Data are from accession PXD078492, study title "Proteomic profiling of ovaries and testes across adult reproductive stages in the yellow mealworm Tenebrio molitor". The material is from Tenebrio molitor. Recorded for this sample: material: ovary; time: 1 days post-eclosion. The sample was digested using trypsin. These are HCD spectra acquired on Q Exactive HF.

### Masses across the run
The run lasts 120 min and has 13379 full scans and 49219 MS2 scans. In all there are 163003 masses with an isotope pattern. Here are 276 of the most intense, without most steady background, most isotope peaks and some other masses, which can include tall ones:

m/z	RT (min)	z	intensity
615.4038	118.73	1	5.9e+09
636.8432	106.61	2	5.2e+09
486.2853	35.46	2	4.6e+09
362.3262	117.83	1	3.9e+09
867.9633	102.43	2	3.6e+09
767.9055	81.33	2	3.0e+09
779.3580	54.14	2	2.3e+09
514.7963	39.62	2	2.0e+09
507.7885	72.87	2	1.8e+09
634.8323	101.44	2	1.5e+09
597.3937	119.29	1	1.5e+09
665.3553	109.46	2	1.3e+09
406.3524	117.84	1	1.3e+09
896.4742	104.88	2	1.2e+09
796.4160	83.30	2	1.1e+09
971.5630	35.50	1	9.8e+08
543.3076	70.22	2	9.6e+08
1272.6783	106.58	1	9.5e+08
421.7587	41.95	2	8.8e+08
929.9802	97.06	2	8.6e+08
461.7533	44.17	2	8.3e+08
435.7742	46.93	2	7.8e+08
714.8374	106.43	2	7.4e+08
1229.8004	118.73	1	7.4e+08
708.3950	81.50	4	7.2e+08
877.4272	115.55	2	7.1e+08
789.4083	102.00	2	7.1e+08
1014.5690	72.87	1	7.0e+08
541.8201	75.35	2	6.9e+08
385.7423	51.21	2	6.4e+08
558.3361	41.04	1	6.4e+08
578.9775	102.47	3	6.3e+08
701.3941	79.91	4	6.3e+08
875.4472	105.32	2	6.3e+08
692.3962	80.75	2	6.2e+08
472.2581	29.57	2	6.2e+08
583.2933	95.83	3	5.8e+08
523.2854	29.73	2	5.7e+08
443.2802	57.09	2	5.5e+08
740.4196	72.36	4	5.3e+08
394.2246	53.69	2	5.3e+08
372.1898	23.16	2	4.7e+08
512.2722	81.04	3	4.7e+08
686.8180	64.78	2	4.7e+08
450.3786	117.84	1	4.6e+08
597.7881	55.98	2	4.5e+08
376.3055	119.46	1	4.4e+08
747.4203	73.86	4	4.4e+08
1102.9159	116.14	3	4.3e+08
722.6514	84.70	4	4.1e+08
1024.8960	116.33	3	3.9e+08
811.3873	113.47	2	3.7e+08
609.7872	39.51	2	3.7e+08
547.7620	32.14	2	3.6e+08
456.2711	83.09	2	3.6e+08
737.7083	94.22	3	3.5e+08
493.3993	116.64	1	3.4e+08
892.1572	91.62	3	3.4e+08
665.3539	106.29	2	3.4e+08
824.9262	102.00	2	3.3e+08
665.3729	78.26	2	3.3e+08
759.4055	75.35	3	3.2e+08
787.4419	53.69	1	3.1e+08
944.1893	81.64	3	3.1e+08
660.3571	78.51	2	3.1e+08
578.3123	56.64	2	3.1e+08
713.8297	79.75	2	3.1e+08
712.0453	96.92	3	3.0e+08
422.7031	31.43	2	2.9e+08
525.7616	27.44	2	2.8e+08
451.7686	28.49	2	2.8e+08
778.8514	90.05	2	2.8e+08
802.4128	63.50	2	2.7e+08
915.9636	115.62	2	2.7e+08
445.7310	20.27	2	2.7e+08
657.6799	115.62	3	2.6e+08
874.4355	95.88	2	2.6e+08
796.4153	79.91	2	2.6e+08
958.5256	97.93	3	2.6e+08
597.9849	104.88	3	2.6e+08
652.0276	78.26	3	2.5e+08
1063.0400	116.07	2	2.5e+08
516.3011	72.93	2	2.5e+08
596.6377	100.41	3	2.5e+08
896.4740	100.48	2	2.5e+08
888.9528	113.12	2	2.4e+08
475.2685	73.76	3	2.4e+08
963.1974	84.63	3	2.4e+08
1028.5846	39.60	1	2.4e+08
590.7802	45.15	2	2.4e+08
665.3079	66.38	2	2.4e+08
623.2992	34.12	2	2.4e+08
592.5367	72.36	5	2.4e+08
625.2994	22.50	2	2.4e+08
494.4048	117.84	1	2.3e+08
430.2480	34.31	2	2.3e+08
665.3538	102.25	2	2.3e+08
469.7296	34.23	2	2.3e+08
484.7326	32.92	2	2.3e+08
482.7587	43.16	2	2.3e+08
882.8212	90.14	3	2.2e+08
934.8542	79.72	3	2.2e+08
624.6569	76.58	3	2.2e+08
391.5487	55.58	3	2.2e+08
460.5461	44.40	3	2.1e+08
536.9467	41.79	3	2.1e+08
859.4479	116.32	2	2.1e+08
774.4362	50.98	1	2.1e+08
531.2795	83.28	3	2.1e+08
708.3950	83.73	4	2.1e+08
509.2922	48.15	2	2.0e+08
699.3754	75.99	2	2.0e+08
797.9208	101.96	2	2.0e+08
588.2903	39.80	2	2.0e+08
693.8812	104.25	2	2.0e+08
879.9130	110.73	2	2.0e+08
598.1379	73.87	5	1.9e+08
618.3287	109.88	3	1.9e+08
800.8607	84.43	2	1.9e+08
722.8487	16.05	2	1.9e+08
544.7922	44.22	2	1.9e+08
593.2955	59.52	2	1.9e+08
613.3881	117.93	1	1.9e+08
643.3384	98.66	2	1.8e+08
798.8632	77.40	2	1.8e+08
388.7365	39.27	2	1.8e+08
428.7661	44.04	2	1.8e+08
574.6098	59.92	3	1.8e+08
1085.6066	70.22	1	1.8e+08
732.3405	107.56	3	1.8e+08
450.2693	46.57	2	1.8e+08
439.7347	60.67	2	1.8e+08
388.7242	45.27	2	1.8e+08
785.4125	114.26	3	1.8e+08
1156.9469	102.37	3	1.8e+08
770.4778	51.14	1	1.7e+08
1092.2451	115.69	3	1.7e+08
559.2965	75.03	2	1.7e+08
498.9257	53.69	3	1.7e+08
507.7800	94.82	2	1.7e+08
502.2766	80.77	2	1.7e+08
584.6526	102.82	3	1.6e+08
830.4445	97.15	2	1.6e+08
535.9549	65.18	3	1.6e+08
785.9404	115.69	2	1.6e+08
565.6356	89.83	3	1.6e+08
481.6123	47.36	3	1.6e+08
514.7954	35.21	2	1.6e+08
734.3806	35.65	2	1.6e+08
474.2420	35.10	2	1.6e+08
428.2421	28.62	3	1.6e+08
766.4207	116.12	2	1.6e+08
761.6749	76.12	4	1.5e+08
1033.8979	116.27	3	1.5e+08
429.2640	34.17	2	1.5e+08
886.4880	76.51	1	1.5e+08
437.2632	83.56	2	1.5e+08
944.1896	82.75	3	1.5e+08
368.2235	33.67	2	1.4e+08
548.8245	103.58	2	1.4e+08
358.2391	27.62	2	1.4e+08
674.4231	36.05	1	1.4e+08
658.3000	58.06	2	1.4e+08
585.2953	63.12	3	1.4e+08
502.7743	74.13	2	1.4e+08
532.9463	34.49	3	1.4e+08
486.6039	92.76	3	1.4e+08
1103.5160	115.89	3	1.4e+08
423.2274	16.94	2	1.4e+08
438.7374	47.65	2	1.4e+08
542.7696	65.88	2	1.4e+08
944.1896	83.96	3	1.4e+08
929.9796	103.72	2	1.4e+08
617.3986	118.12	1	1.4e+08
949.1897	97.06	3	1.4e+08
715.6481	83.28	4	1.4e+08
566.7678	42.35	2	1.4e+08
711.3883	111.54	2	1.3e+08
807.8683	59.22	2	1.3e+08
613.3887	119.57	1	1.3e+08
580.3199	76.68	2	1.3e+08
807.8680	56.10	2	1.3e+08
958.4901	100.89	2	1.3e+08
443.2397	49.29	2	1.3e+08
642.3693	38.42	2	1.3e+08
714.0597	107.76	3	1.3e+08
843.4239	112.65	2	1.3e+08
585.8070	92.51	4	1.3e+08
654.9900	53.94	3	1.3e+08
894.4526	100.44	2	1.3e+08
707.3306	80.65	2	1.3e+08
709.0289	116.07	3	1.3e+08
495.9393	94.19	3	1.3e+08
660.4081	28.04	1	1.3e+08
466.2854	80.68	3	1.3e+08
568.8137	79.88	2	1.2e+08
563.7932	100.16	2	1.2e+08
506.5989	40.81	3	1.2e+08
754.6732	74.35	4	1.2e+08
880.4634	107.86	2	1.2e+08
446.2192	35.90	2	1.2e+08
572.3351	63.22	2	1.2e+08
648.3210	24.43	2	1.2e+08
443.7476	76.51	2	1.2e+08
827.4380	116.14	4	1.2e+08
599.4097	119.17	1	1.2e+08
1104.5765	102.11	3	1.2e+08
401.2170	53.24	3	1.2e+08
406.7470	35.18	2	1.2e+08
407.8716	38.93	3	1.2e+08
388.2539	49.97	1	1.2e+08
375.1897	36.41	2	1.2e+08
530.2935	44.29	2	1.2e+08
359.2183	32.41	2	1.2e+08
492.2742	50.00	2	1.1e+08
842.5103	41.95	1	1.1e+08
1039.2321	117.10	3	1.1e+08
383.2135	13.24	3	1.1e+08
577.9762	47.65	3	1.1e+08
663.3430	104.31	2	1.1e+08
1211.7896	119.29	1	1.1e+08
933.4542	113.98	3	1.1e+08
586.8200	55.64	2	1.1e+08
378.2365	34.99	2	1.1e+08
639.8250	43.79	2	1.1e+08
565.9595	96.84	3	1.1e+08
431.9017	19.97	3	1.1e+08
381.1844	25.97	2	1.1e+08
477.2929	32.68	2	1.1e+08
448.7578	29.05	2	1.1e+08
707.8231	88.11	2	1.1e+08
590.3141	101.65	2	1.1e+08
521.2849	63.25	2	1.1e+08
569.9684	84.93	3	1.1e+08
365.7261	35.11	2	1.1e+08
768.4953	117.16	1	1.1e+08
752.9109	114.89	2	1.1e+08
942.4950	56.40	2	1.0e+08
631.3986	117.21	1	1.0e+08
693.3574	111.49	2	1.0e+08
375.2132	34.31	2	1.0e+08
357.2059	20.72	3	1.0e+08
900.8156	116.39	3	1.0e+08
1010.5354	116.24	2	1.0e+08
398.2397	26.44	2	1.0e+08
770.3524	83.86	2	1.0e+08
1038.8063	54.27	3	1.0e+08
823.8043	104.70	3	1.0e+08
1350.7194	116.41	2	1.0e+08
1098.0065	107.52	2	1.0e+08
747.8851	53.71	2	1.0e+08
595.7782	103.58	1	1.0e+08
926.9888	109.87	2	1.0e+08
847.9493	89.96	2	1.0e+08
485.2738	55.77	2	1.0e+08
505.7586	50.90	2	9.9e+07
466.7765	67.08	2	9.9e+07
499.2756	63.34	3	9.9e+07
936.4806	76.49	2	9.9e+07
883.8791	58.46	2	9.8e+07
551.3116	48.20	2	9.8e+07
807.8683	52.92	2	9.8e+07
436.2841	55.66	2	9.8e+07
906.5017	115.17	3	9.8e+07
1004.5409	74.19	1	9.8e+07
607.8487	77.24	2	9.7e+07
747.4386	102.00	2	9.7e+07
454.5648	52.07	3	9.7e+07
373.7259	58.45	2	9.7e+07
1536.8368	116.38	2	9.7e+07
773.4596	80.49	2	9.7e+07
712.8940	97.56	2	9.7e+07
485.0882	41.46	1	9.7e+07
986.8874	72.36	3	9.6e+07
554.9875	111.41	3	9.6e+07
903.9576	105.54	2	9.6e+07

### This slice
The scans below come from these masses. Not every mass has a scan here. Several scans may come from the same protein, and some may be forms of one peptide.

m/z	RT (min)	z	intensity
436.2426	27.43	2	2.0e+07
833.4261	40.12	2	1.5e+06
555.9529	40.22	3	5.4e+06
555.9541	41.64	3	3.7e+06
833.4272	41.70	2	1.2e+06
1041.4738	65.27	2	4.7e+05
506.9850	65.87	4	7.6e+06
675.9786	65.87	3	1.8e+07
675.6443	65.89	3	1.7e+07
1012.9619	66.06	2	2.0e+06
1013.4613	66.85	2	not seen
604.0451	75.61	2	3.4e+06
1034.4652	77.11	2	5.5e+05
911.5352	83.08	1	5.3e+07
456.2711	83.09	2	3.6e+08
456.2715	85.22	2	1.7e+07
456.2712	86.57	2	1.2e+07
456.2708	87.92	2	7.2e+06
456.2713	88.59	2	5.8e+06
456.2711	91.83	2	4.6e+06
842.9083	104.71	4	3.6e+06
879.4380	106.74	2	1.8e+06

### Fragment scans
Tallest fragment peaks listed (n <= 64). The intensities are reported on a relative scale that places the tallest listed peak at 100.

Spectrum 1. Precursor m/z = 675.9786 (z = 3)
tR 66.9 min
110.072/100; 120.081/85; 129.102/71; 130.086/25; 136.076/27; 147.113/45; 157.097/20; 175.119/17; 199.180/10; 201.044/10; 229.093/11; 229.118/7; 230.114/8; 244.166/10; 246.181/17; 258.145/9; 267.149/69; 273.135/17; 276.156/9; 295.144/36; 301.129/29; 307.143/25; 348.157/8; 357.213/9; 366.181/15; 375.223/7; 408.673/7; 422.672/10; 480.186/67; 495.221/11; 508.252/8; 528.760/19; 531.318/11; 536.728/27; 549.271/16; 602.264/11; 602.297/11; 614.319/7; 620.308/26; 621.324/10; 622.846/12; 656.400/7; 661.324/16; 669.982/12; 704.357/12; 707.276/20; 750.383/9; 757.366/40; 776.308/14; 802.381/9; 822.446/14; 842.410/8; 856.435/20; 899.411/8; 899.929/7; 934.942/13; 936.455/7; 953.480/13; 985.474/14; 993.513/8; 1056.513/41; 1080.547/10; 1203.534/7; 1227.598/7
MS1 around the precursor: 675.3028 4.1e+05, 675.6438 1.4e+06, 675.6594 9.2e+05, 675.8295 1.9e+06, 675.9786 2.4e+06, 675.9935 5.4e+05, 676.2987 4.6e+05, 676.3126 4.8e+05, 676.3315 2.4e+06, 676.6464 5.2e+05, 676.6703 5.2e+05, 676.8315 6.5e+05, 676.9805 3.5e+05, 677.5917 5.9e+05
Proposed peptides:
* HYYNEHDLMYQGVEVK at M+1 0.99
From: Hexamerin 2 (Q95PI7)
Interpreted peaks:
ion	m/z
immonium H	110.072
y1-H2O	129.102
y1-NH3	130.086
immonium Y	136.076
y1	147.113
y2	246.181
a2	273.135
b2	301.129
y3-H2O	357.213
y3	375.223
b6²⁺	422.672
b7²⁺	480.186
internal EHDL	495.221
y5	531.318
b8²⁺	536.728
b5	707.276
y7	822.446
y8-NH3	936.455
y8	953.480

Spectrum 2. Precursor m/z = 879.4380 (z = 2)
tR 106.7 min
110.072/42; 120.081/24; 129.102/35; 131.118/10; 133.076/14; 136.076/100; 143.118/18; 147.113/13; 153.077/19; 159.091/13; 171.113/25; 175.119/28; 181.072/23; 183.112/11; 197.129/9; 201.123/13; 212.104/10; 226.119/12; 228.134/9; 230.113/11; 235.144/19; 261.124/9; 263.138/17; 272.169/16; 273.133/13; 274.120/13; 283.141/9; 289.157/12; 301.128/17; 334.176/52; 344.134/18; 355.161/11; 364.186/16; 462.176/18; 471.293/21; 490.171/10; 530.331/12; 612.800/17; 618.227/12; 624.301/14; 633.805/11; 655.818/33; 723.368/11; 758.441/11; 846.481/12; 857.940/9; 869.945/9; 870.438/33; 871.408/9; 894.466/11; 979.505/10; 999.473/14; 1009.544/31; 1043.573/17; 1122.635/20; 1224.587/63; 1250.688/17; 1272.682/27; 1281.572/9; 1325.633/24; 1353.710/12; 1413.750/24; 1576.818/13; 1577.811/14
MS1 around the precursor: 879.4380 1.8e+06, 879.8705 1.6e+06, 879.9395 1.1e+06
Proposed peptides:
* AVYVTPQEFVQDSFK 0.99
From: Hexamerin 2 (Q95PI7)
Interpreted peaks:
ion	m/z
immonium F	120.081
y1-H2O	129.102
immonium Y	136.076
a2	143.118
y1	147.113
b2	171.113
b3	334.176
internal PQE	355.161
y3-NH3	364.186
y10²⁺	612.800
y5	624.301
y6	723.368
y7	870.438
b8-NH3	871.408
y8	999.473
y10	1224.587
y11	1325.633

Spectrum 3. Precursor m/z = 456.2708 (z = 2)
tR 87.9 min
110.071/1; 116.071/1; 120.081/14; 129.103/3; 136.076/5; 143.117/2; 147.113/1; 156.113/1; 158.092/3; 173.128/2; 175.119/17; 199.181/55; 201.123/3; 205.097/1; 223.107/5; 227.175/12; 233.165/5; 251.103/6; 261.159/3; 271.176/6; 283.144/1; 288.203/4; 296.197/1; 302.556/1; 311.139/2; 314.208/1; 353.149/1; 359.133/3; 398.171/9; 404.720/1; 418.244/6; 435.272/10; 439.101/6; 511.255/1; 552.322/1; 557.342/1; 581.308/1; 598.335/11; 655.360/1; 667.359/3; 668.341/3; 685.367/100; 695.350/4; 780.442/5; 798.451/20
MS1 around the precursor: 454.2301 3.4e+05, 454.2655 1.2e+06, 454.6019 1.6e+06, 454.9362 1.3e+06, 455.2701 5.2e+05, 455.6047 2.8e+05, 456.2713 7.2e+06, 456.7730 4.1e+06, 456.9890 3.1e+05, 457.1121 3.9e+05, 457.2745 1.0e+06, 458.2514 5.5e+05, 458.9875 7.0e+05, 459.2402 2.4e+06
Proposed peptides:
* LLSYFIR 0.95
From: Hexamerin 2 (Q95PI7)
Interpreted peaks:
ion	m/z
immonium F	120.081
immonium Y	136.076
y1-NH3	158.092
internal LS-CO	173.128
y1	175.119
a2	199.181
internal LS	201.123
internal SY-CO	223.107
b2	227.175
internal FI-CO	233.165
internal SY	251.103
internal FI	261.159
y2-NH3	271.176
internal YF-CO	283.144
y2	288.203
b3-H2O	296.197
internal YF	311.139
b3	314.208
internal SYF	398.171
y3-NH3	418.244
y3	435.272
internal LSYF	511.255
y4-NH3	581.308
y4	598.335
y5-H2O	667.359
y5-NH3	668.341
y5	685.367
y6-H2O	780.442
y6	798.451

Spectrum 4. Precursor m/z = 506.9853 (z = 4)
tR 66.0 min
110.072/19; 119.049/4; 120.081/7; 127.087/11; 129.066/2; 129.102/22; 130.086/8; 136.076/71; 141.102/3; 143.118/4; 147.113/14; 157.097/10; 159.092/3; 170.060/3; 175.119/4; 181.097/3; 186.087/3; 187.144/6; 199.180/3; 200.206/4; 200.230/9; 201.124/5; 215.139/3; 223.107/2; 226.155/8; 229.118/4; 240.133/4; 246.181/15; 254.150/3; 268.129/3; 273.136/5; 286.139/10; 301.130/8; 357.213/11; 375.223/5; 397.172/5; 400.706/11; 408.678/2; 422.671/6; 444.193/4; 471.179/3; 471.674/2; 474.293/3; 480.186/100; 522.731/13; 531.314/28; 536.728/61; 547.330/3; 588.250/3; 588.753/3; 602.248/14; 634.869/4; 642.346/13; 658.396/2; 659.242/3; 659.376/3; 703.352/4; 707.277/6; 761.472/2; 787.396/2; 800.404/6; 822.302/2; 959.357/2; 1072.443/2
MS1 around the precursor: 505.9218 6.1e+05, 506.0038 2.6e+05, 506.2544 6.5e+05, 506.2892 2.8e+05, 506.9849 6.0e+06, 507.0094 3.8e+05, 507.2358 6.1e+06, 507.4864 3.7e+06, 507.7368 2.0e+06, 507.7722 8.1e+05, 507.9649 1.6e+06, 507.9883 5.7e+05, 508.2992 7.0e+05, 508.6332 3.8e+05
Proposed peptides:
* HYYNEHDLMYQGVEVK 0.99
From: Hexamerin 2 (Q95PI7)
Interpreted peaks:
ion	m/z
immonium H	110.072
y1-H2O	129.102
y1-NH3	130.086
immonium Y	136.076
y1	147.113
internal GV	157.097
internal QG	186.087
internal DL-CO	201.124
internal DL	229.118
y2	246.181
internal GVE-H2O	268.129
a2	273.136
internal GVE	286.139
b2	301.130
y3-H2O	357.213
y3	375.223
b6²⁺	422.671
b7-H2O²⁺	471.179
b7-NH3²⁺	471.674
y4	474.293
b7²⁺	480.186
y5	531.314
b8²⁺	536.728
b9²⁺	602.248
y6-NH3	642.346
y6	659.376
b5	707.277
b7	959.357
b8	1072.443

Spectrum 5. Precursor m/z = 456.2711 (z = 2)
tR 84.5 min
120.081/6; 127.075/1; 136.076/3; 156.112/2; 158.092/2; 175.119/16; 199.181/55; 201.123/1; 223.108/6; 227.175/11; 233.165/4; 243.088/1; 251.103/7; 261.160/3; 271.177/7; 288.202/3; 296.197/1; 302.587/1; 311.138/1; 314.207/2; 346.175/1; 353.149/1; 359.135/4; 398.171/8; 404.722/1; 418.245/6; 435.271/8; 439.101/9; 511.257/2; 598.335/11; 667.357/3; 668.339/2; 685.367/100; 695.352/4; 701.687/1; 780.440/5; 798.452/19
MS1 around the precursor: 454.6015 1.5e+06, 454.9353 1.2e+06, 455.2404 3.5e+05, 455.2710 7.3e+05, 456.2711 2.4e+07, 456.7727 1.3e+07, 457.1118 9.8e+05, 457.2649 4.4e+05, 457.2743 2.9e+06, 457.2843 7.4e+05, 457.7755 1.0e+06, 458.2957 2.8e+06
The same precursor as scan 3, but 3 min earlier. Shared peaks include that scan's b2, b3, y1, y2, y3, y4, y5 and y6.
Proposed peptides:
* LLSYFIR 0.95
From: Hexamerin 2 (Q95PI7)
Interpreted peaks:
ion	m/z
immonium F	120.081
immonium Y	136.076
y1-NH3	158.092
y1	175.119
a2	199.181
internal LS	201.123
internal SY-CO	223.108
b2	227.175
internal FI-CO	233.165
internal SY	251.103
internal FI	261.160
y2-NH3	271.177
y2	288.202
b3-H2O	296.197
internal YF	311.138
b3	314.207
internal SYF	398.171
y3-NH3	418.245
y3	435.271
internal LSYF	511.257
y4	598.335
y5-H2O	667.357
y5-NH3	668.339
y5	685.367
y6-H2O	780.440
y6	798.452

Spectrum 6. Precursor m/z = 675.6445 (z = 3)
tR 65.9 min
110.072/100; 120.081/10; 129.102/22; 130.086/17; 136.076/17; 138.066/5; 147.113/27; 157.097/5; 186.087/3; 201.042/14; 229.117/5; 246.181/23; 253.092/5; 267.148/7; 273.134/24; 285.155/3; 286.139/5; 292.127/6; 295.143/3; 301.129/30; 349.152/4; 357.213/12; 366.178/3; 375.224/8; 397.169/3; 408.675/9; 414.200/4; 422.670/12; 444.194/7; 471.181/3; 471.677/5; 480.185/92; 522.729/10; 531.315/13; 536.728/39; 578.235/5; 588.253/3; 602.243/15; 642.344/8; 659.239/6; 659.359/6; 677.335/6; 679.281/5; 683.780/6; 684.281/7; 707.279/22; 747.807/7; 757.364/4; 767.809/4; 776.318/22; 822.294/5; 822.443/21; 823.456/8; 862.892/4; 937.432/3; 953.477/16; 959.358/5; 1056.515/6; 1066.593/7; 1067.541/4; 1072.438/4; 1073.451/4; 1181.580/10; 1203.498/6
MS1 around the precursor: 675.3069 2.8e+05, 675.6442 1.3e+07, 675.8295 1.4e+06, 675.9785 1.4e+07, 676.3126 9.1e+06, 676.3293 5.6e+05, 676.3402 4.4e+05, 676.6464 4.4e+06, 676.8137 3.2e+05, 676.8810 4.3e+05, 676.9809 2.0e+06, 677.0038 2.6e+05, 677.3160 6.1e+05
The same neutral mass as scan 4, at another charge and at about the same time. The peaks in common include scan 4's b7²⁺, b8, b8²⁺, b9²⁺, y1, y2, y3 and y5.
Proposed peptides:
* HYYNEHDLMYQGVEVK 0.99
From: Hexamerin 2 (Q95PI7)
Interpreted peaks:
ion	m/z
immonium H	110.072
y1-H2O	129.102
y1-NH3	130.086
immonium Y	136.076
y1	147.113
internal GV	157.097
internal QG	186.087
internal DL	229.117
y2	246.181
internal HD	253.092
a2	273.134
internal QGV	285.155
internal GVE	286.139
internal YQ	292.127
b2	301.129
internal YQG	349.152
y3-H2O	357.213
internal HDL	366.178
y3	375.224
internal QGVE	414.200
b6²⁺	422.670
b7-H2O²⁺	471.181
b7-NH3²⁺	471.677
b7²⁺	480.185
y5	531.315
b8²⁺	536.728
b4	578.235
b9²⁺	602.243
y6-NH3	642.344
a5	679.281
b10²⁺	683.780
b10²⁺ M+1	684.281
b5	707.279
b11²⁺	747.807
b12-NH3²⁺	767.809
b12²⁺	776.318
y7	822.443
y14²⁺	862.892
y8	953.477
b7	959.358
b8	1072.438
y10	1181.580
b9	1203.498

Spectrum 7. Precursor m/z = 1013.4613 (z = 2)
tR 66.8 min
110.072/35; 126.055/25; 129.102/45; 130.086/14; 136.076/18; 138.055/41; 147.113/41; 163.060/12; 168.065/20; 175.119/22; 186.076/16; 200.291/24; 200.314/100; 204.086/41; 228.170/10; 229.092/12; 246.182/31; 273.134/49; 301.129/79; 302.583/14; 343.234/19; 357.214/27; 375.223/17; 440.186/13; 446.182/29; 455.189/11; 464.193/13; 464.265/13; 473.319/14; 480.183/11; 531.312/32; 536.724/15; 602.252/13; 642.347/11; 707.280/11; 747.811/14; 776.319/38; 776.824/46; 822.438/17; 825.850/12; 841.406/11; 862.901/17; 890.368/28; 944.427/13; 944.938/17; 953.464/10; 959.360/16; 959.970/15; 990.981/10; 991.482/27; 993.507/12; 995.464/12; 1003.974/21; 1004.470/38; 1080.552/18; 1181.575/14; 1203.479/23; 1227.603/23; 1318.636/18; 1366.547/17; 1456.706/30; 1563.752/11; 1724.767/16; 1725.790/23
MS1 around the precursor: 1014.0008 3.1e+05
Proposed peptides:
* HYYNEHDLMYQGVEVK at M+1 0.99
From: Hexamerin 2 (Q95PI7)
Interpreted peaks:
ion	m/z
immonium H	110.072
y1-H2O	129.102
y1-NH3	130.086
immonium Y	136.076
y1	147.113
y2-H2O	228.170
y2	246.182
a2	273.134
b2	301.129
y3-H2O	357.214
y3	375.223
b3-H2O	446.182
b3	464.193
y5	531.312
b8²⁺	536.724
b9²⁺	602.252
y6-NH3	642.347
b5	707.280
b11²⁺	747.811
b12²⁺	776.319
b12²⁺ M+1	776.824
y7	822.438
b13²⁺	825.850
y14²⁺	862.901
b14²⁺	890.368
y15²⁺	944.427
y8	953.464
b7	959.360
prec-H2O²⁺	1003.974
prec-H2O²⁺ M+1	1004.470
y10	1181.575
b9	1203.479
y11	1318.636
b10	1366.547
y14	1724.767

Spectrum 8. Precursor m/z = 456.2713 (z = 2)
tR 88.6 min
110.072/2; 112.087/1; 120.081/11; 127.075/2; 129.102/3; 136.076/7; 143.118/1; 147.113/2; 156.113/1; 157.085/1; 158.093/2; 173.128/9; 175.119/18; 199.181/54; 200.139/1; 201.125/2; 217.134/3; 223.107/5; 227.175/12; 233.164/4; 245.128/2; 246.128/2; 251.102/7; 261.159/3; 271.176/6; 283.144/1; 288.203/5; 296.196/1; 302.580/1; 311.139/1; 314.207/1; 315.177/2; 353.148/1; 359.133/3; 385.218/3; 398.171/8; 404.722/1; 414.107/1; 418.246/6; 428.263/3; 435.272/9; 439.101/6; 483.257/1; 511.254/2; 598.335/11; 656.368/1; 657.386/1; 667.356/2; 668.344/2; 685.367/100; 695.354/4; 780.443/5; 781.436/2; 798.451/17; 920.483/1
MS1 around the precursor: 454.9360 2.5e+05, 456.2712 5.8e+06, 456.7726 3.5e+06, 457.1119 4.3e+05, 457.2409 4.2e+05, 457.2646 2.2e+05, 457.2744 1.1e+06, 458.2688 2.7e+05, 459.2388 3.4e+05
Same precursor as scan 5, but 4 min later. Shared peaks include that scan's b2, b3, y1, y2, y3, y4, y5 and y6.
Proposed peptides:
* LLSYFIR 0.95
From: Hexamerin 2 (Q95PI7)
Interpreted peaks:
ion	m/z
immonium R-NH3	112.087
immonium F	120.081
immonium Y	136.076
y1-NH3	158.093
internal LS-CO	173.128
y1	175.119
a2	199.181
internal LS	201.125
internal SY-CO	223.107
b2	227.175
internal FI-CO	233.164
internal SY	251.102
internal FI	261.159
y2-NH3	271.176
internal YF-CO	283.144
y2	288.203
b3-H2O	296.196
internal YF	311.139
b3	314.207
internal SYF	398.171
y3-NH3	418.246
y3	435.272
internal LSYF	511.254
y4	598.335
y5-H2O	667.356
y5-NH3	668.344
y5	685.367
y6-H2O	780.443
y6	798.451

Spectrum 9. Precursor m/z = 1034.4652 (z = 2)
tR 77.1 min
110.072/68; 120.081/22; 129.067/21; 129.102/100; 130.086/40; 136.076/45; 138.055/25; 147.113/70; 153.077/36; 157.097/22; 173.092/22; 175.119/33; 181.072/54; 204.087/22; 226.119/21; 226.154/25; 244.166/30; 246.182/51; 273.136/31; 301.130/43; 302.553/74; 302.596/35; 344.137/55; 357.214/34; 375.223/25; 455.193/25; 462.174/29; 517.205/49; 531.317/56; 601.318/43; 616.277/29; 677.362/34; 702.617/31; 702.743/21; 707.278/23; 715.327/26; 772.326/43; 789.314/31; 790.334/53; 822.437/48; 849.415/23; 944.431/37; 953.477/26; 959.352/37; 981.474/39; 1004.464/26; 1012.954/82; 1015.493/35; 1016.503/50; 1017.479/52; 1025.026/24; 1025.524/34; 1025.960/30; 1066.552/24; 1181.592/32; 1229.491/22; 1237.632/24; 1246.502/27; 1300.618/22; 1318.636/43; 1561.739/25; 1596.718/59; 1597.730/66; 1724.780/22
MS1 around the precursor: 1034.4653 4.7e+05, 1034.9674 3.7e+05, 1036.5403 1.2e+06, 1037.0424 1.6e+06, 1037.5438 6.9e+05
Compared with scan 4, the neutral mass is about 43.00 Da heavier. The peaks in common include that scan's y1, y2, y3 and y5. Shifted by that mass: scan 4's b2 to 344.137.
Proposed peptides:
* (carb)-HYYNEHDLMYQGVEVK 0.85
From: Hexamerin 2 (Q95PI7)
Interpreted peaks:
ion	m/z
immonium H	110.072
y1-H2O	129.102
y1-NH3	130.086
immonium Y	136.076
y1	147.113
a1	153.077
b1	181.072
y2	246.182
b2	344.137
y3-H2O	357.214
y3	375.223
y5	531.317
b12-NH3²⁺	789.314
y7	822.437
y15²⁺	944.431
y8	953.477
prec-NH3²⁺	1025.960
y9	1066.552
y10	1181.592
b9-NH3	1229.491
b9	1246.502
y11-H2O	1300.618
y11	1318.636
y13	1561.739
y14	1724.780

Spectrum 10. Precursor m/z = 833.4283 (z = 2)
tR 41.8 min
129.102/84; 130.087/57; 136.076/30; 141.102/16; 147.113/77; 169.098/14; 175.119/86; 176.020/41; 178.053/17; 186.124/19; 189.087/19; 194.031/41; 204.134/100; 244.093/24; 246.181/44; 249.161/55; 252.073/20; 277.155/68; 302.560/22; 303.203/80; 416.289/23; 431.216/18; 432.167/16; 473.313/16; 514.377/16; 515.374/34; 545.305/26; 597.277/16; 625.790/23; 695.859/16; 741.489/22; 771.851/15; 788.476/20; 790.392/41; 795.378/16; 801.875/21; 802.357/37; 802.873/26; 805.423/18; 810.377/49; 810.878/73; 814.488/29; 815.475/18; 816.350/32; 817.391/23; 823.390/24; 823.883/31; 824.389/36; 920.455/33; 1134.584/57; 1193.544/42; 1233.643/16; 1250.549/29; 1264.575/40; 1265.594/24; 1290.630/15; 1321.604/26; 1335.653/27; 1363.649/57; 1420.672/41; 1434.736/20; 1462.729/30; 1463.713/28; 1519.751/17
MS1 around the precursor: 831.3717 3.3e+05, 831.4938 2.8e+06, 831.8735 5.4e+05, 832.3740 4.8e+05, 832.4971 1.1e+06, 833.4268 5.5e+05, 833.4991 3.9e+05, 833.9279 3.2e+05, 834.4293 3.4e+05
Proposed peptides:
* IYVNSDRE(cam)TDAVVK 0.10
* IYVNSDRETD(cam)AVVK 0.10
* IYVNSD(cam)RETDAVVK 0.10
From: Hexamerin 2 (Q95PI7), if the peptide is right
Interpreted peaks for the leading candidate:
ion	m/z
y1-H2O	129.102
y1-NH3	130.087
immonium Y	136.076
y1	147.113
y2	246.181
a2	249.161
b2	277.155
y4	416.289
b10²⁺	625.790
y11	1290.630
b11	1321.604
b12	1420.672
b13	1519.751

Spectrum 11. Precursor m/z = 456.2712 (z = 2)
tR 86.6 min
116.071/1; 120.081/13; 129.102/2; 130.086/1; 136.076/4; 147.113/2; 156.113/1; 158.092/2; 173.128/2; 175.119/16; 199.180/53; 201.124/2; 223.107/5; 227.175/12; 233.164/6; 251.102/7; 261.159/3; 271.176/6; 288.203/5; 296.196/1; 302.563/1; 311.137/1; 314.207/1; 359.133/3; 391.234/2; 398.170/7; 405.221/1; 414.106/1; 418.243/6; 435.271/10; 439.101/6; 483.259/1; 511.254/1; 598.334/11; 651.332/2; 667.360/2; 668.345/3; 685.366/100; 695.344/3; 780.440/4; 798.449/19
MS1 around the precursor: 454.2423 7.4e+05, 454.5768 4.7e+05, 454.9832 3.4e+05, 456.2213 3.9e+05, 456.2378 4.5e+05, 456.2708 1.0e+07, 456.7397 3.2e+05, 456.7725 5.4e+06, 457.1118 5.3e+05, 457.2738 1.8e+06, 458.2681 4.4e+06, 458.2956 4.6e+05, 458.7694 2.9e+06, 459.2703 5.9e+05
Same precursor as scan 8, but 2 min earlier. The peaks in common include that scan's b2, b3, y1, y2, y3, y4, y5 and y6.
Proposed peptides:
* LLSYFIR 0.95
From: Hexamerin 2 (Q95PI7)
Interpreted peaks:
ion	m/z
immonium F	120.081
immonium Y	136.076
y1-NH3	158.092
internal LS-CO	173.128
y1	175.119
a2	199.180
internal LS	201.124
internal SY-CO	223.107
b2	227.175
internal FI-CO	233.164
internal SY	251.102
internal FI	261.159
y2-NH3	271.176
y2	288.203
b3-H2O	296.196
internal YF	311.137
b3	314.207
internal SYF	398.170
y3-NH3	418.243
y3	435.271
internal LSYF	511.254
y4	598.334
y5-H2O	667.360
y5-NH3	668.345
y5	685.366
y6-H2O	780.440
y6	798.449

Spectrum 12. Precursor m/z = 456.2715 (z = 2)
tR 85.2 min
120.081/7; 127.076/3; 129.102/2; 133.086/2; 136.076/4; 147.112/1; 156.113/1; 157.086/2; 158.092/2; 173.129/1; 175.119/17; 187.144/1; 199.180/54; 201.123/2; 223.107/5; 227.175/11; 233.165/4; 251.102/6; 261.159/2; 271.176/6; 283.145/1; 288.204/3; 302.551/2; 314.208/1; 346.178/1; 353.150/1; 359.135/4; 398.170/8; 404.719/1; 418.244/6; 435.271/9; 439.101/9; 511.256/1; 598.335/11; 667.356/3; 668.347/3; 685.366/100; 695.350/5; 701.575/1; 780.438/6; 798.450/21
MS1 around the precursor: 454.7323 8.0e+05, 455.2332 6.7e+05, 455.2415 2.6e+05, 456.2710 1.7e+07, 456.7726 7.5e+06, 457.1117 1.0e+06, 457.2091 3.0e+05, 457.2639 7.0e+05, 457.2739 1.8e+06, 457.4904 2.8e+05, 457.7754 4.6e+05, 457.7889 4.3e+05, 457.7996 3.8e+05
The same precursor as scan 8, but 3 min earlier. Shared peaks include scan 8's b2, b3, y1, y2, y3, y4, y5 and y6.
Proposed peptides:
* LLSYFIR 0.95
From: Hexamerin 2 (Q95PI7)
Interpreted peaks:
ion	m/z
immonium F	120.081
immonium Y	136.076
y1-NH3	158.092
internal LS-CO	173.129
y1	175.119
a2	199.180
internal LS	201.123
internal SY-CO	223.107
b2	227.175
internal FI-CO	233.165
internal SY	251.102
internal FI	261.159
y2-NH3	271.176
y2	288.204
b3	314.208
internal SYF	398.170
y3-NH3	418.244
y3	435.271
internal LSYF	511.256
y4	598.335
y5-H2O	667.356
y5-NH3	668.347
y5	685.366
y6-H2O	780.438
y6	798.450

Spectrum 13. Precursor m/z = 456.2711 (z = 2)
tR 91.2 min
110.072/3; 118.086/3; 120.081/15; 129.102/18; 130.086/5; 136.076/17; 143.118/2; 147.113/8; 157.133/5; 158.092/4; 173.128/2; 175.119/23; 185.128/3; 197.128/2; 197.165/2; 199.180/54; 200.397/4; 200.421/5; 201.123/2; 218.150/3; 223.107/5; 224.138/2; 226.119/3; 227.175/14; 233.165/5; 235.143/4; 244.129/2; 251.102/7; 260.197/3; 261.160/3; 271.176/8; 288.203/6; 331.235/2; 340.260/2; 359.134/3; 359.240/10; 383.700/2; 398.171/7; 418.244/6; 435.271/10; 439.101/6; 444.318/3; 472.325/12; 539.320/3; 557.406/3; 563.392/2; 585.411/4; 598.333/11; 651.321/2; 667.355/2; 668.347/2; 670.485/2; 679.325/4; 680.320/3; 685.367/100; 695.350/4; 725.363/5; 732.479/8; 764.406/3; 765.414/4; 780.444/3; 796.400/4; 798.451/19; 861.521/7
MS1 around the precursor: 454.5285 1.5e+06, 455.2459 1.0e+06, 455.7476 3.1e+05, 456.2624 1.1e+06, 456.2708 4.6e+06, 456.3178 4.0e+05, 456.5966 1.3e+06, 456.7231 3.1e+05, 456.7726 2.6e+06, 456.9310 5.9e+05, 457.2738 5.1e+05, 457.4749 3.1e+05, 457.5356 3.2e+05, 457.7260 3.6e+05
Same precursor as scan 5, but 7 min later. Recurring here: that scan's b2, y1, y2, y3, y4, y5 and y6.
Proposed peptides:
* LLSYFIR 0.95
From: Hexamerin 2 (Q95PI7)
Interpreted peaks:
ion	m/z
immonium F	120.081
immonium Y	136.076
y1-NH3	158.092
internal LS-CO	173.128
y1	175.119
a2	199.180
internal LS	201.123
internal SY-CO	223.107
b2	227.175
internal FI-CO	233.165
internal SY	251.102
internal FI	261.160
y2-NH3	271.176
y2	288.203
internal SYF	398.171
y3-NH3	418.244
y3	435.271
y4	598.333
y5-H2O	667.355
y5	685.367
y6-H2O	780.444
y6	798.451

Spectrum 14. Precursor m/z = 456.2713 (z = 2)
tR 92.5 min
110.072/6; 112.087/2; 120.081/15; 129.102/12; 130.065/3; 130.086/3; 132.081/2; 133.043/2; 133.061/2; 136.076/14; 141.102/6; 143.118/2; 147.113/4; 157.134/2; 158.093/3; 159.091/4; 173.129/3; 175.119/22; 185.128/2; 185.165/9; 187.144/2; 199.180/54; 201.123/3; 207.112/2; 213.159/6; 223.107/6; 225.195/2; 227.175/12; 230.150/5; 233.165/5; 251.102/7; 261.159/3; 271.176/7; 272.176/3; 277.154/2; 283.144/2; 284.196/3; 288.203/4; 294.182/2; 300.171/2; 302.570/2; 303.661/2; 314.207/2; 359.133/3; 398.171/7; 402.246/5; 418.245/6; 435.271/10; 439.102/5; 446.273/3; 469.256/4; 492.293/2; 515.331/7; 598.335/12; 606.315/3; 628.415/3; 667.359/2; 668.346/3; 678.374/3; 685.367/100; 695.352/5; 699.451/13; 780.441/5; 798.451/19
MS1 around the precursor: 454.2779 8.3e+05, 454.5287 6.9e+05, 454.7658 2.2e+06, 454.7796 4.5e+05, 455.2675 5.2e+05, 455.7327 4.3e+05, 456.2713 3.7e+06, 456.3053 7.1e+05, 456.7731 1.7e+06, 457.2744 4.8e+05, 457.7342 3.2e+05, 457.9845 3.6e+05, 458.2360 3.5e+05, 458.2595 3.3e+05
Same precursor as scan 8, but 4 min later. Recurring here: scan 8's b2, b3, y1, y2, y3, y4, y5 and y6.
Proposed peptides:
* LLSYFIR 0.95
From: Hexamerin 2 (Q95PI7)
Interpreted peaks:
ion	m/z
immonium R-NH3	112.087
immonium F	120.081
immonium Y	136.076
y1-NH3	158.093
internal LS-CO	173.129
y1	175.119
a2	199.180
internal LS	201.123
internal SY-CO	223.107
b2	227.175
internal FI-CO	233.165
internal SY	251.102
internal FI	261.159
y2-NH3	271.176
y2	288.203
b3	314.207
internal SYF	398.171
y3-NH3	418.245
y3	435.271
y4	598.335
y5-H2O	667.359
y5-NH3	668.346
y5	685.367
y6-H2O	780.441
y6	798.451
Likely co-fragmented peptide: VLAILGLGR (2+, m/z 456.31): b2 213.159, b3 284.196, y4 402.246, y5 515.331, y6 628.415, y7 699.451

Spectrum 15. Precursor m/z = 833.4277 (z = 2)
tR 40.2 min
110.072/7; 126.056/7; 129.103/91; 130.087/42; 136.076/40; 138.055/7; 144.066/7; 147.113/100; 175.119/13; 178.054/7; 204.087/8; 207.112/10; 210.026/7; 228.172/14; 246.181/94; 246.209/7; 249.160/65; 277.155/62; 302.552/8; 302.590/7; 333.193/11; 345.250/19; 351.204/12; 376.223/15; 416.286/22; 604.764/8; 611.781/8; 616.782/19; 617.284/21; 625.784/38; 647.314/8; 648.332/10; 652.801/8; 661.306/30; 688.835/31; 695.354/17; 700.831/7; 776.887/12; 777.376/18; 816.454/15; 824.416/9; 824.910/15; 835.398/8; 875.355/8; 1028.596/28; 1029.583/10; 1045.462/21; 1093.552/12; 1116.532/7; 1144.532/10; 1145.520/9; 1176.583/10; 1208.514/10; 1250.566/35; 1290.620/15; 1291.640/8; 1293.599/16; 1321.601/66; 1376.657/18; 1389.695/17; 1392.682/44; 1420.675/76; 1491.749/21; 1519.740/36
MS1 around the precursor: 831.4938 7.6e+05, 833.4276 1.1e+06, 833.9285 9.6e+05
Proposed peptides:
* IYVNSDRE(cam)TDAVVK 0.30
* IYVNSDRETD(cam)AVVK 0.25
* IYVNSD(cam)RETDAVVK 0.20
From: Hexamerin 2 (Q95PI7), if the peptide is right
Interpreted peaks for the leading candidate:
ion	m/z
y1-H2O	129.103
y1-NH3	130.087
immonium Y	136.076
y1	147.113
y2-H2O	228.172
y2	246.181
a2	249.160
b2	277.155
y3	345.250
b3	376.223
y4	416.286
b10-H2O²⁺	616.782
b10-H2O²⁺ M+1	617.284
b10²⁺	625.784
b11²⁺	661.306
y12²⁺	695.354
y13²⁺	776.887
prec-H2O²⁺	824.416
prec-NH3²⁺	824.910
y10	1176.583
b10	1250.566
y11	1290.620
b11	1321.601
y12	1389.695
a12	1392.682
b12	1420.675
a13	1491.749
b13	1519.740

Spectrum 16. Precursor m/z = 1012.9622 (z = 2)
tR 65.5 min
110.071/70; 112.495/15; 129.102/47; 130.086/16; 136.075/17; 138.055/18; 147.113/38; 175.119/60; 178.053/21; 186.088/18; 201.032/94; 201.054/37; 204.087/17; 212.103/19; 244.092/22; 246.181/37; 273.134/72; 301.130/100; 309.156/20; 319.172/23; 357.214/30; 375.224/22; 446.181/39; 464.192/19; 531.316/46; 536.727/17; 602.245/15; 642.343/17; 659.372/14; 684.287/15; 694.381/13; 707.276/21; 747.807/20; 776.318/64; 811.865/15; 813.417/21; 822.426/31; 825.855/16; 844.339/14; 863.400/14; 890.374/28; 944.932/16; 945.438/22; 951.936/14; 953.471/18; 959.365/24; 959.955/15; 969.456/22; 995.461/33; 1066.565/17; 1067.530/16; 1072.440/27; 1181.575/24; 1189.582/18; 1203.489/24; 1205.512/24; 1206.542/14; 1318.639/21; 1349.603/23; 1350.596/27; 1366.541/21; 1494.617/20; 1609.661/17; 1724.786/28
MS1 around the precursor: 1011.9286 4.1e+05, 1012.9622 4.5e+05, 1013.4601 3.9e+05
The same neutral mass as scan 6, in a different charge state and at about the same time. The peaks in common include scan 6's b12²⁺, y1, y2, y3, y5, y7, y8 and y10.
Proposed peptides:
* HYYNEHDLMYQGVEVK 0.99
From: Hexamerin 2 (Q95PI7)
Interpreted peaks:
ion	m/z
immonium H	110.071
y1-H2O	129.102
y1-NH3	130.086
immonium Y	136.075
y1	147.113
internal QG	186.088
internal NE	244.092
y2	246.181
a2	273.134
b2	301.130
y3-H2O	357.214
y3	375.224
b3-H2O	446.181
b3	464.192
y5	531.316
b8²⁺	536.727
b9²⁺	602.245
y6-NH3	642.343
y6	659.372
b5	707.276
b11²⁺	747.807
b12²⁺	776.318
y7	822.426
b13²⁺	825.855
b6	844.339
b14²⁺	890.374
y8	953.471
b7	959.365
y9	1066.565
b8	1072.440
y10	1181.575
b9	1203.489
y11	1318.639
b10	1366.541
b11	1494.617
y14	1724.786

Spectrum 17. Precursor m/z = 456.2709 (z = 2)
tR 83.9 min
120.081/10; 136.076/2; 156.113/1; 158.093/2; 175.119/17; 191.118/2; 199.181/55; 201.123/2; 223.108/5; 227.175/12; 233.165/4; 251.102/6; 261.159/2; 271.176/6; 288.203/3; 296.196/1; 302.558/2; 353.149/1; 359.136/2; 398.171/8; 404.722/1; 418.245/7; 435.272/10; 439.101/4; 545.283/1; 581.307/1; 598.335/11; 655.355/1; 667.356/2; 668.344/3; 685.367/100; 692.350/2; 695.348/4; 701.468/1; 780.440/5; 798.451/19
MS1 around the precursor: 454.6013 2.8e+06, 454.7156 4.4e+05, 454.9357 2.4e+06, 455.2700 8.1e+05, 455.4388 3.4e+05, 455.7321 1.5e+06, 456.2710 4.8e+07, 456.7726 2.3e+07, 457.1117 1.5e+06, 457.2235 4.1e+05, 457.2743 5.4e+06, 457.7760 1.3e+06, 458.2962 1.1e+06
Same precursor as scan 3, but 4 min earlier. Shared peaks include that scan's b2, y1, y2, y3, y4, y5 and y6.
Proposed peptides:
* LLSYFIR 0.98
From: Hexamerin 2 (Q95PI7)
Interpreted peaks:
ion	m/z
immonium F	120.081
immonium Y	136.076
y1-NH3	158.093
y1	175.119
a2	199.181
internal LS	201.123
internal SY-CO	223.108
b2	227.175
internal FI-CO	233.165
internal SY	251.102
internal FI	261.159
y2-NH3	271.176
y2	288.203
b3-H2O	296.196
internal SYF	398.171
y3-NH3	418.245
y3	435.272
y4-NH3	581.307
y4	598.335
y5-H2O	667.356
y5-NH3	668.344
y5	685.367
y6-H2O	780.440
y6	798.451

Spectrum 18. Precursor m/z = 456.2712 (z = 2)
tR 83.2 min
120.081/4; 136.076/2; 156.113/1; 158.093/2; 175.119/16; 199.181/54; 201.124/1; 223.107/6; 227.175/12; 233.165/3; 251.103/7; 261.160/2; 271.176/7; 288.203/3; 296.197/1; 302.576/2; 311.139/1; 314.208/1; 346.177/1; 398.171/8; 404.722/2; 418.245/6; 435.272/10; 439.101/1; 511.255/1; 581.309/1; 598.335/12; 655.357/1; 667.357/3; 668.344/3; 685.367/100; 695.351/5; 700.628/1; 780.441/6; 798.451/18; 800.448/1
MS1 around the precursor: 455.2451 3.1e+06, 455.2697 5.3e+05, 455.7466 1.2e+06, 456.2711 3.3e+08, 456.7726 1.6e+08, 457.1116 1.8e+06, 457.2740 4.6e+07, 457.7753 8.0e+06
Same precursor as scan 11, but 3 min earlier. Recurring here: that scan's b2, b3, y1, y2, y3, y4, y5 and y6.
Proposed peptides:
* LLSYFIR 0.95
From: Hexamerin 2 (Q95PI7)
Interpreted peaks:
ion	m/z
immonium F	120.081
immonium Y	136.076
y1-NH3	158.093
y1	175.119
a2	199.181
internal LS	201.124
internal SY-CO	223.107
b2	227.175
internal FI-CO	233.165
internal SY	251.103
internal FI	261.160
y2-NH3	271.176
y2	288.203
b3-H2O	296.197
internal YF	311.139
b3	314.208
internal SYF	398.171
y3-NH3	418.245
y3	435.272
internal LSYF	511.255
y4-NH3	581.309
y4	598.335
y5-H2O	667.357
y5-NH3	668.344
y5	685.367
y6-H2O	780.441
y6	798.451

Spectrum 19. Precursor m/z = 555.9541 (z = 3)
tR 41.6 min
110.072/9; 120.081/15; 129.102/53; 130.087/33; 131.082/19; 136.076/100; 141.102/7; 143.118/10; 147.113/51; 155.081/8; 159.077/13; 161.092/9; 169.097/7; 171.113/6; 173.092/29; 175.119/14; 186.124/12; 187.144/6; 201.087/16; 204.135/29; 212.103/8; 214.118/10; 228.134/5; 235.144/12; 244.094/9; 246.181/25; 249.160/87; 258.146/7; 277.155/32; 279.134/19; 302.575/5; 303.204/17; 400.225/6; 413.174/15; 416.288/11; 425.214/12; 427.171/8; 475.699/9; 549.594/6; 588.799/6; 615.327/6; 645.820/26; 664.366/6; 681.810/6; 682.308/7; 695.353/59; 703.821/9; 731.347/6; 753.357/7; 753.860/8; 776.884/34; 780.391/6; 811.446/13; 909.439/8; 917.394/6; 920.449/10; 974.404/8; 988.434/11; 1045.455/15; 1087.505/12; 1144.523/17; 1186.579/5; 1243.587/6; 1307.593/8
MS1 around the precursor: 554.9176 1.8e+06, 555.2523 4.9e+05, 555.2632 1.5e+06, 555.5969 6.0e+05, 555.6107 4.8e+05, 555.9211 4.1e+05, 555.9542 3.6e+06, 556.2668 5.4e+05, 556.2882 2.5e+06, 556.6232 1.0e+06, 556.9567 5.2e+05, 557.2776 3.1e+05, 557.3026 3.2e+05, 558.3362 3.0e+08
Proposed peptides:
* IYVNSDRE(cam)TDAVVK 0.25
* IYVNSD(cam)RETDAVVK 0.25
* IYVNSDRETD(cam)AVVK 0.20
From: Hexamerin 2 (Q95PI7), if the peptide is right
Interpreted peaks for the leading candidate:
ion	m/z
y1-H2O	129.102
y1-NH3	130.087
immonium Y	136.076
internal AV-CO	143.118
y1	147.113
internal AV	171.113
internal VN-CO	186.124
internal VN	214.118
y2	246.181
a2	249.160
b2	277.155
y4	416.288
y10²⁺	588.799
y11²⁺	645.820
y12²⁺	695.353
y13²⁺	776.884

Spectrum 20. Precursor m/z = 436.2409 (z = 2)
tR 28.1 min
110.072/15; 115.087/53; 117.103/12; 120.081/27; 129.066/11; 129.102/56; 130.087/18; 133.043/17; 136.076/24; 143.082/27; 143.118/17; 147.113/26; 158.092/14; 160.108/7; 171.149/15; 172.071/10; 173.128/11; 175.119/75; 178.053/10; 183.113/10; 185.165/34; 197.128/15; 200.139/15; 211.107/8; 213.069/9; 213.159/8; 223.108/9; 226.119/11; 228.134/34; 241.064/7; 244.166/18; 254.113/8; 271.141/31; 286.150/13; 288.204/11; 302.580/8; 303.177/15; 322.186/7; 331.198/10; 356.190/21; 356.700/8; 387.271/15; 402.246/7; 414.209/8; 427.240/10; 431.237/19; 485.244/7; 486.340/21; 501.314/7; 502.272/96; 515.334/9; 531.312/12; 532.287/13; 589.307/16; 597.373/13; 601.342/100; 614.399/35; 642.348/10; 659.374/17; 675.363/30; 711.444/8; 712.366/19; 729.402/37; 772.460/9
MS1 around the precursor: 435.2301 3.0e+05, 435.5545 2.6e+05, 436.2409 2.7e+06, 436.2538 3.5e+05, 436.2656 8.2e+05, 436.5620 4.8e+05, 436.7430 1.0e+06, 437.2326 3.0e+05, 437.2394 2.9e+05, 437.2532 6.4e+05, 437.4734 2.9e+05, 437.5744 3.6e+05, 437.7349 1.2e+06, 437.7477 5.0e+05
Proposed peptides:
* (carb)-VQVAQQR 0.90
From: Hexamerin 2 (Q95PI7)
Interpreted peaks:
ion	m/z
a1	115.087
b1	143.082
y1-NH3	158.092
y1	175.119
internal QV-CO	200.139
internal QV	228.134
b2-NH3	254.113
b2	271.141
y2-NH3	286.150
y2	303.177
y3-NH3	414.209
prec-H2O²⁺	427.240
y3	431.237
y4-NH3	485.244
y4	502.272
y5	601.342
y6	729.402

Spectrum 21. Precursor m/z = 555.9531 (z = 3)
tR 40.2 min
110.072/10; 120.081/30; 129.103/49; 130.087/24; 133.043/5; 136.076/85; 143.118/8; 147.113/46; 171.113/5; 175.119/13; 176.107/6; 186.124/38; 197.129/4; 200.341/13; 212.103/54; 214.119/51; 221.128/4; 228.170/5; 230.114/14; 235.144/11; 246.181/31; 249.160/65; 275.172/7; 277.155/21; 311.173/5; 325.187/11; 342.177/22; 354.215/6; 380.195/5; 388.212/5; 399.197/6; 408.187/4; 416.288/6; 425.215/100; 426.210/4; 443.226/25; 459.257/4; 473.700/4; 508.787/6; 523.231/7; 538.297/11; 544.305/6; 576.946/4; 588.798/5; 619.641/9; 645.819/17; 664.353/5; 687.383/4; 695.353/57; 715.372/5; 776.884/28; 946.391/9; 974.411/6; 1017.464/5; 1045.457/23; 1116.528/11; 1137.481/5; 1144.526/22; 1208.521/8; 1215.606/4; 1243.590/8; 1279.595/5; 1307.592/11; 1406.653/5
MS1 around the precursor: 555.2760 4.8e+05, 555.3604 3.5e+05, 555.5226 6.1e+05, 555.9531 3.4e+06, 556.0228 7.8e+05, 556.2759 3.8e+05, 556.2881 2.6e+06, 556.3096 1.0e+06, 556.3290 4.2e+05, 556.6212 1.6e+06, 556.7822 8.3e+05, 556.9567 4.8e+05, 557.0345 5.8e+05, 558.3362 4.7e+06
Proposed peptides:
* IYVNSD(cam)RETDAVVK 0.60
* IYVNSDRE(cam)TDAVVK 0.10
From: Hexamerin 2 (Q95PI7), if the peptide is right
Interpreted peaks for the leading candidate:
ion	m/z
y1-H2O	129.103
y1-NH3	130.087
immonium Y	136.076
y1	147.113
y2-H2O	228.170
y2	246.181
a2	249.160
b2	277.155
y4	416.288
y8²⁺	459.257
y10²⁺	588.798
y11²⁺	645.819
y12²⁺	695.353
y13²⁺	776.884
b8-NH3	1017.464

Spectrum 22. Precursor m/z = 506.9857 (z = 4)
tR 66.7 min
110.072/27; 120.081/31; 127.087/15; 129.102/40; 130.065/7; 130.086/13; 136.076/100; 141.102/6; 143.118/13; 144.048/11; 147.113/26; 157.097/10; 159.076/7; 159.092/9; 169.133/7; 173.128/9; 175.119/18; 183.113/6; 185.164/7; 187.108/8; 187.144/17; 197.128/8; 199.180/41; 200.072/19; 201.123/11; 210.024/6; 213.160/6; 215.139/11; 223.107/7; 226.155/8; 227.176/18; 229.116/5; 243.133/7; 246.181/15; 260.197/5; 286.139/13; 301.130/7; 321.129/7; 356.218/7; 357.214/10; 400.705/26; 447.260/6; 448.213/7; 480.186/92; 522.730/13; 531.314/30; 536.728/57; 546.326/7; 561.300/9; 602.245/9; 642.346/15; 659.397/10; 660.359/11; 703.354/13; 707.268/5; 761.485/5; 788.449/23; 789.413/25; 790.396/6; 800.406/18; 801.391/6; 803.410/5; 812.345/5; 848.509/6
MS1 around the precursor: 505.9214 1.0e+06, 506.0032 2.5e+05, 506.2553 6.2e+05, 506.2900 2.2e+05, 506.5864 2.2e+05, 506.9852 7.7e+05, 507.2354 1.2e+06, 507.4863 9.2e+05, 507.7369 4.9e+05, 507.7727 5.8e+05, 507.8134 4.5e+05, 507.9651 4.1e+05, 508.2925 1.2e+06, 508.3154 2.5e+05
Same precursor as scan 4. Recurring here: scan 4's b2, b7²⁺, b8²⁺, b9²⁺, y1, y2 and y5.
Proposed peptides:
* HYYNEHDLMYQGVEVK 0.99
From: Hexamerin 2 (Q95PI7)
Interpreted peaks:
ion	m/z
immonium H	110.072
y1-H2O	129.102
y1-NH3	130.086
immonium Y	136.076
y1	147.113
internal GV	157.097
internal DL-CO	201.123
internal DL	229.116
y2	246.181
internal GVE	286.139
b2	301.130
y3-H2O	357.214
b7²⁺	480.186
y5	531.314
b8²⁺	536.728
b9²⁺	602.245
y6-NH3	642.346

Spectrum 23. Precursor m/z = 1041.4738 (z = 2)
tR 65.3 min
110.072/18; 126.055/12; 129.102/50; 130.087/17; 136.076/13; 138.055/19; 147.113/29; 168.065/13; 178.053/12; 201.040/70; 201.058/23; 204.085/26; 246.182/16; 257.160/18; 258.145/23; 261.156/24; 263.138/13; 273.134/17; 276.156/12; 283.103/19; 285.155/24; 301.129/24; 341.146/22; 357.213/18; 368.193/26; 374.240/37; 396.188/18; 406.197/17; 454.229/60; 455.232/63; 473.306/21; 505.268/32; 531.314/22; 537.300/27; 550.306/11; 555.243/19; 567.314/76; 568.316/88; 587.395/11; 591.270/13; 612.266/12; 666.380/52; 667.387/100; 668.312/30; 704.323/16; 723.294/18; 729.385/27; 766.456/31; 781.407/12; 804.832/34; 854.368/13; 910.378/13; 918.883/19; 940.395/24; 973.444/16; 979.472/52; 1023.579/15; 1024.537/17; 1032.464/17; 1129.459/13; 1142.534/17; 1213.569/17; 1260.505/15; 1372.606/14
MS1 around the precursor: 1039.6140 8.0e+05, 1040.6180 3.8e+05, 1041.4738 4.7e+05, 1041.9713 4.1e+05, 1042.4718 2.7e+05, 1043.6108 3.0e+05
Proposed peptides:
* HYYNEH(cam)DLMYQGVEVK 0.35
* HYYNEHD(cam)LMYQGVEVK 0.15
* HYYNE(cam)HDLMYQGVEVK 0.15
* HYYNEHDLM(cam)YQGVEVK 0.05
From: Hexamerin 2 (Q95PI7), if the peptide is right
Interpreted peaks for the leading candidate:
ion	m/z
immonium H	110.072
y1-H2O	129.102
y1-NH3	130.087
immonium Y	136.076
y1	147.113
y2	246.182
a2	273.134
b2	301.129
y3-H2O	357.213
y5	531.314
b12²⁺	804.832
b13²⁺	854.368
b14-NH3²⁺	910.378
b14²⁺	918.883
prec-H2O²⁺	1032.464
b8	1129.459
b9	1260.505

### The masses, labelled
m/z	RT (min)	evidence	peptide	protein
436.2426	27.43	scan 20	(carb)-VQVAQQR	Hexamerin 2 (Q95PI7)
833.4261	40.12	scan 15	IYVNSDRE(cam)TDAVVK (only a guess)	Hexamerin 2 (Q95PI7), if the peptide is right
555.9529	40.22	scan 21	IYVNSD(cam)RETDAVVK (uncertain)	Hexamerin 2 (Q95PI7), if the peptide is right
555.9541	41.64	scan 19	IYVNSDRE(cam)TDAVVK (only a guess)	Hexamerin 2 (Q95PI7), if the peptide is right
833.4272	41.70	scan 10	IYVNSDRE(cam)TDAVVK (only a guess)	Hexamerin 2 (Q95PI7), if the peptide is right
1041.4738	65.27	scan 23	HYYNEH(cam)DLMYQGVEVK (only a guess)	Hexamerin 2 (Q95PI7), if the peptide is right
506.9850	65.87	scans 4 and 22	HYYNEHDLMYQGVEVK	Hexamerin 2 (Q95PI7)
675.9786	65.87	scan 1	HYYNEHDLMYQGVEVK at M+1	Hexamerin 2 (Q95PI7)
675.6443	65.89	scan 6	HYYNEHDLMYQGVEVK	Hexamerin 2 (Q95PI7)
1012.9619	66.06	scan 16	HYYNEHDLMYQGVEVK	Hexamerin 2 (Q95PI7)
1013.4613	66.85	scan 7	HYYNEHDLMYQGVEVK at M+1	Hexamerin 2 (Q95PI7)
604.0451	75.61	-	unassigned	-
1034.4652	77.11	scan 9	(carb)-HYYNEHDLMYQGVEVK	Hexamerin 2 (Q95PI7)
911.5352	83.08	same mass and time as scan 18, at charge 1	LLSYFIR	Hexamerin 2 (Q95PI7)
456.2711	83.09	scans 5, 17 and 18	LLSYFIR	Hexamerin 2 (Q95PI7)
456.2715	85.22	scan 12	LLSYFIR	Hexamerin 2 (Q95PI7)
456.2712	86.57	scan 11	LLSYFIR	Hexamerin 2 (Q95PI7)
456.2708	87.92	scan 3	LLSYFIR	Hexamerin 2 (Q95PI7)
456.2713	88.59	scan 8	LLSYFIR	Hexamerin 2 (Q95PI7)
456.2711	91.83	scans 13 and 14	LLSYFIR	Hexamerin 2 (Q95PI7)
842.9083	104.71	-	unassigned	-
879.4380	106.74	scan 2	AVYVTPQEFVQDSFK	Hexamerin 2 (Q95PI7)

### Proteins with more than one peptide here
- Scans 1, 2, 3, 4, 5, 6, 7, 8, 9, 11, 12, 13, 14, 16, 17, 18, 20 and 22: 4 peptides of Hexamerin 2 (Q95PI7). These scans cover residues 426-432, 439-454 and 475-496 of its 702 residues. Scans 10, 15, 19, 21 and 23 may belong here too.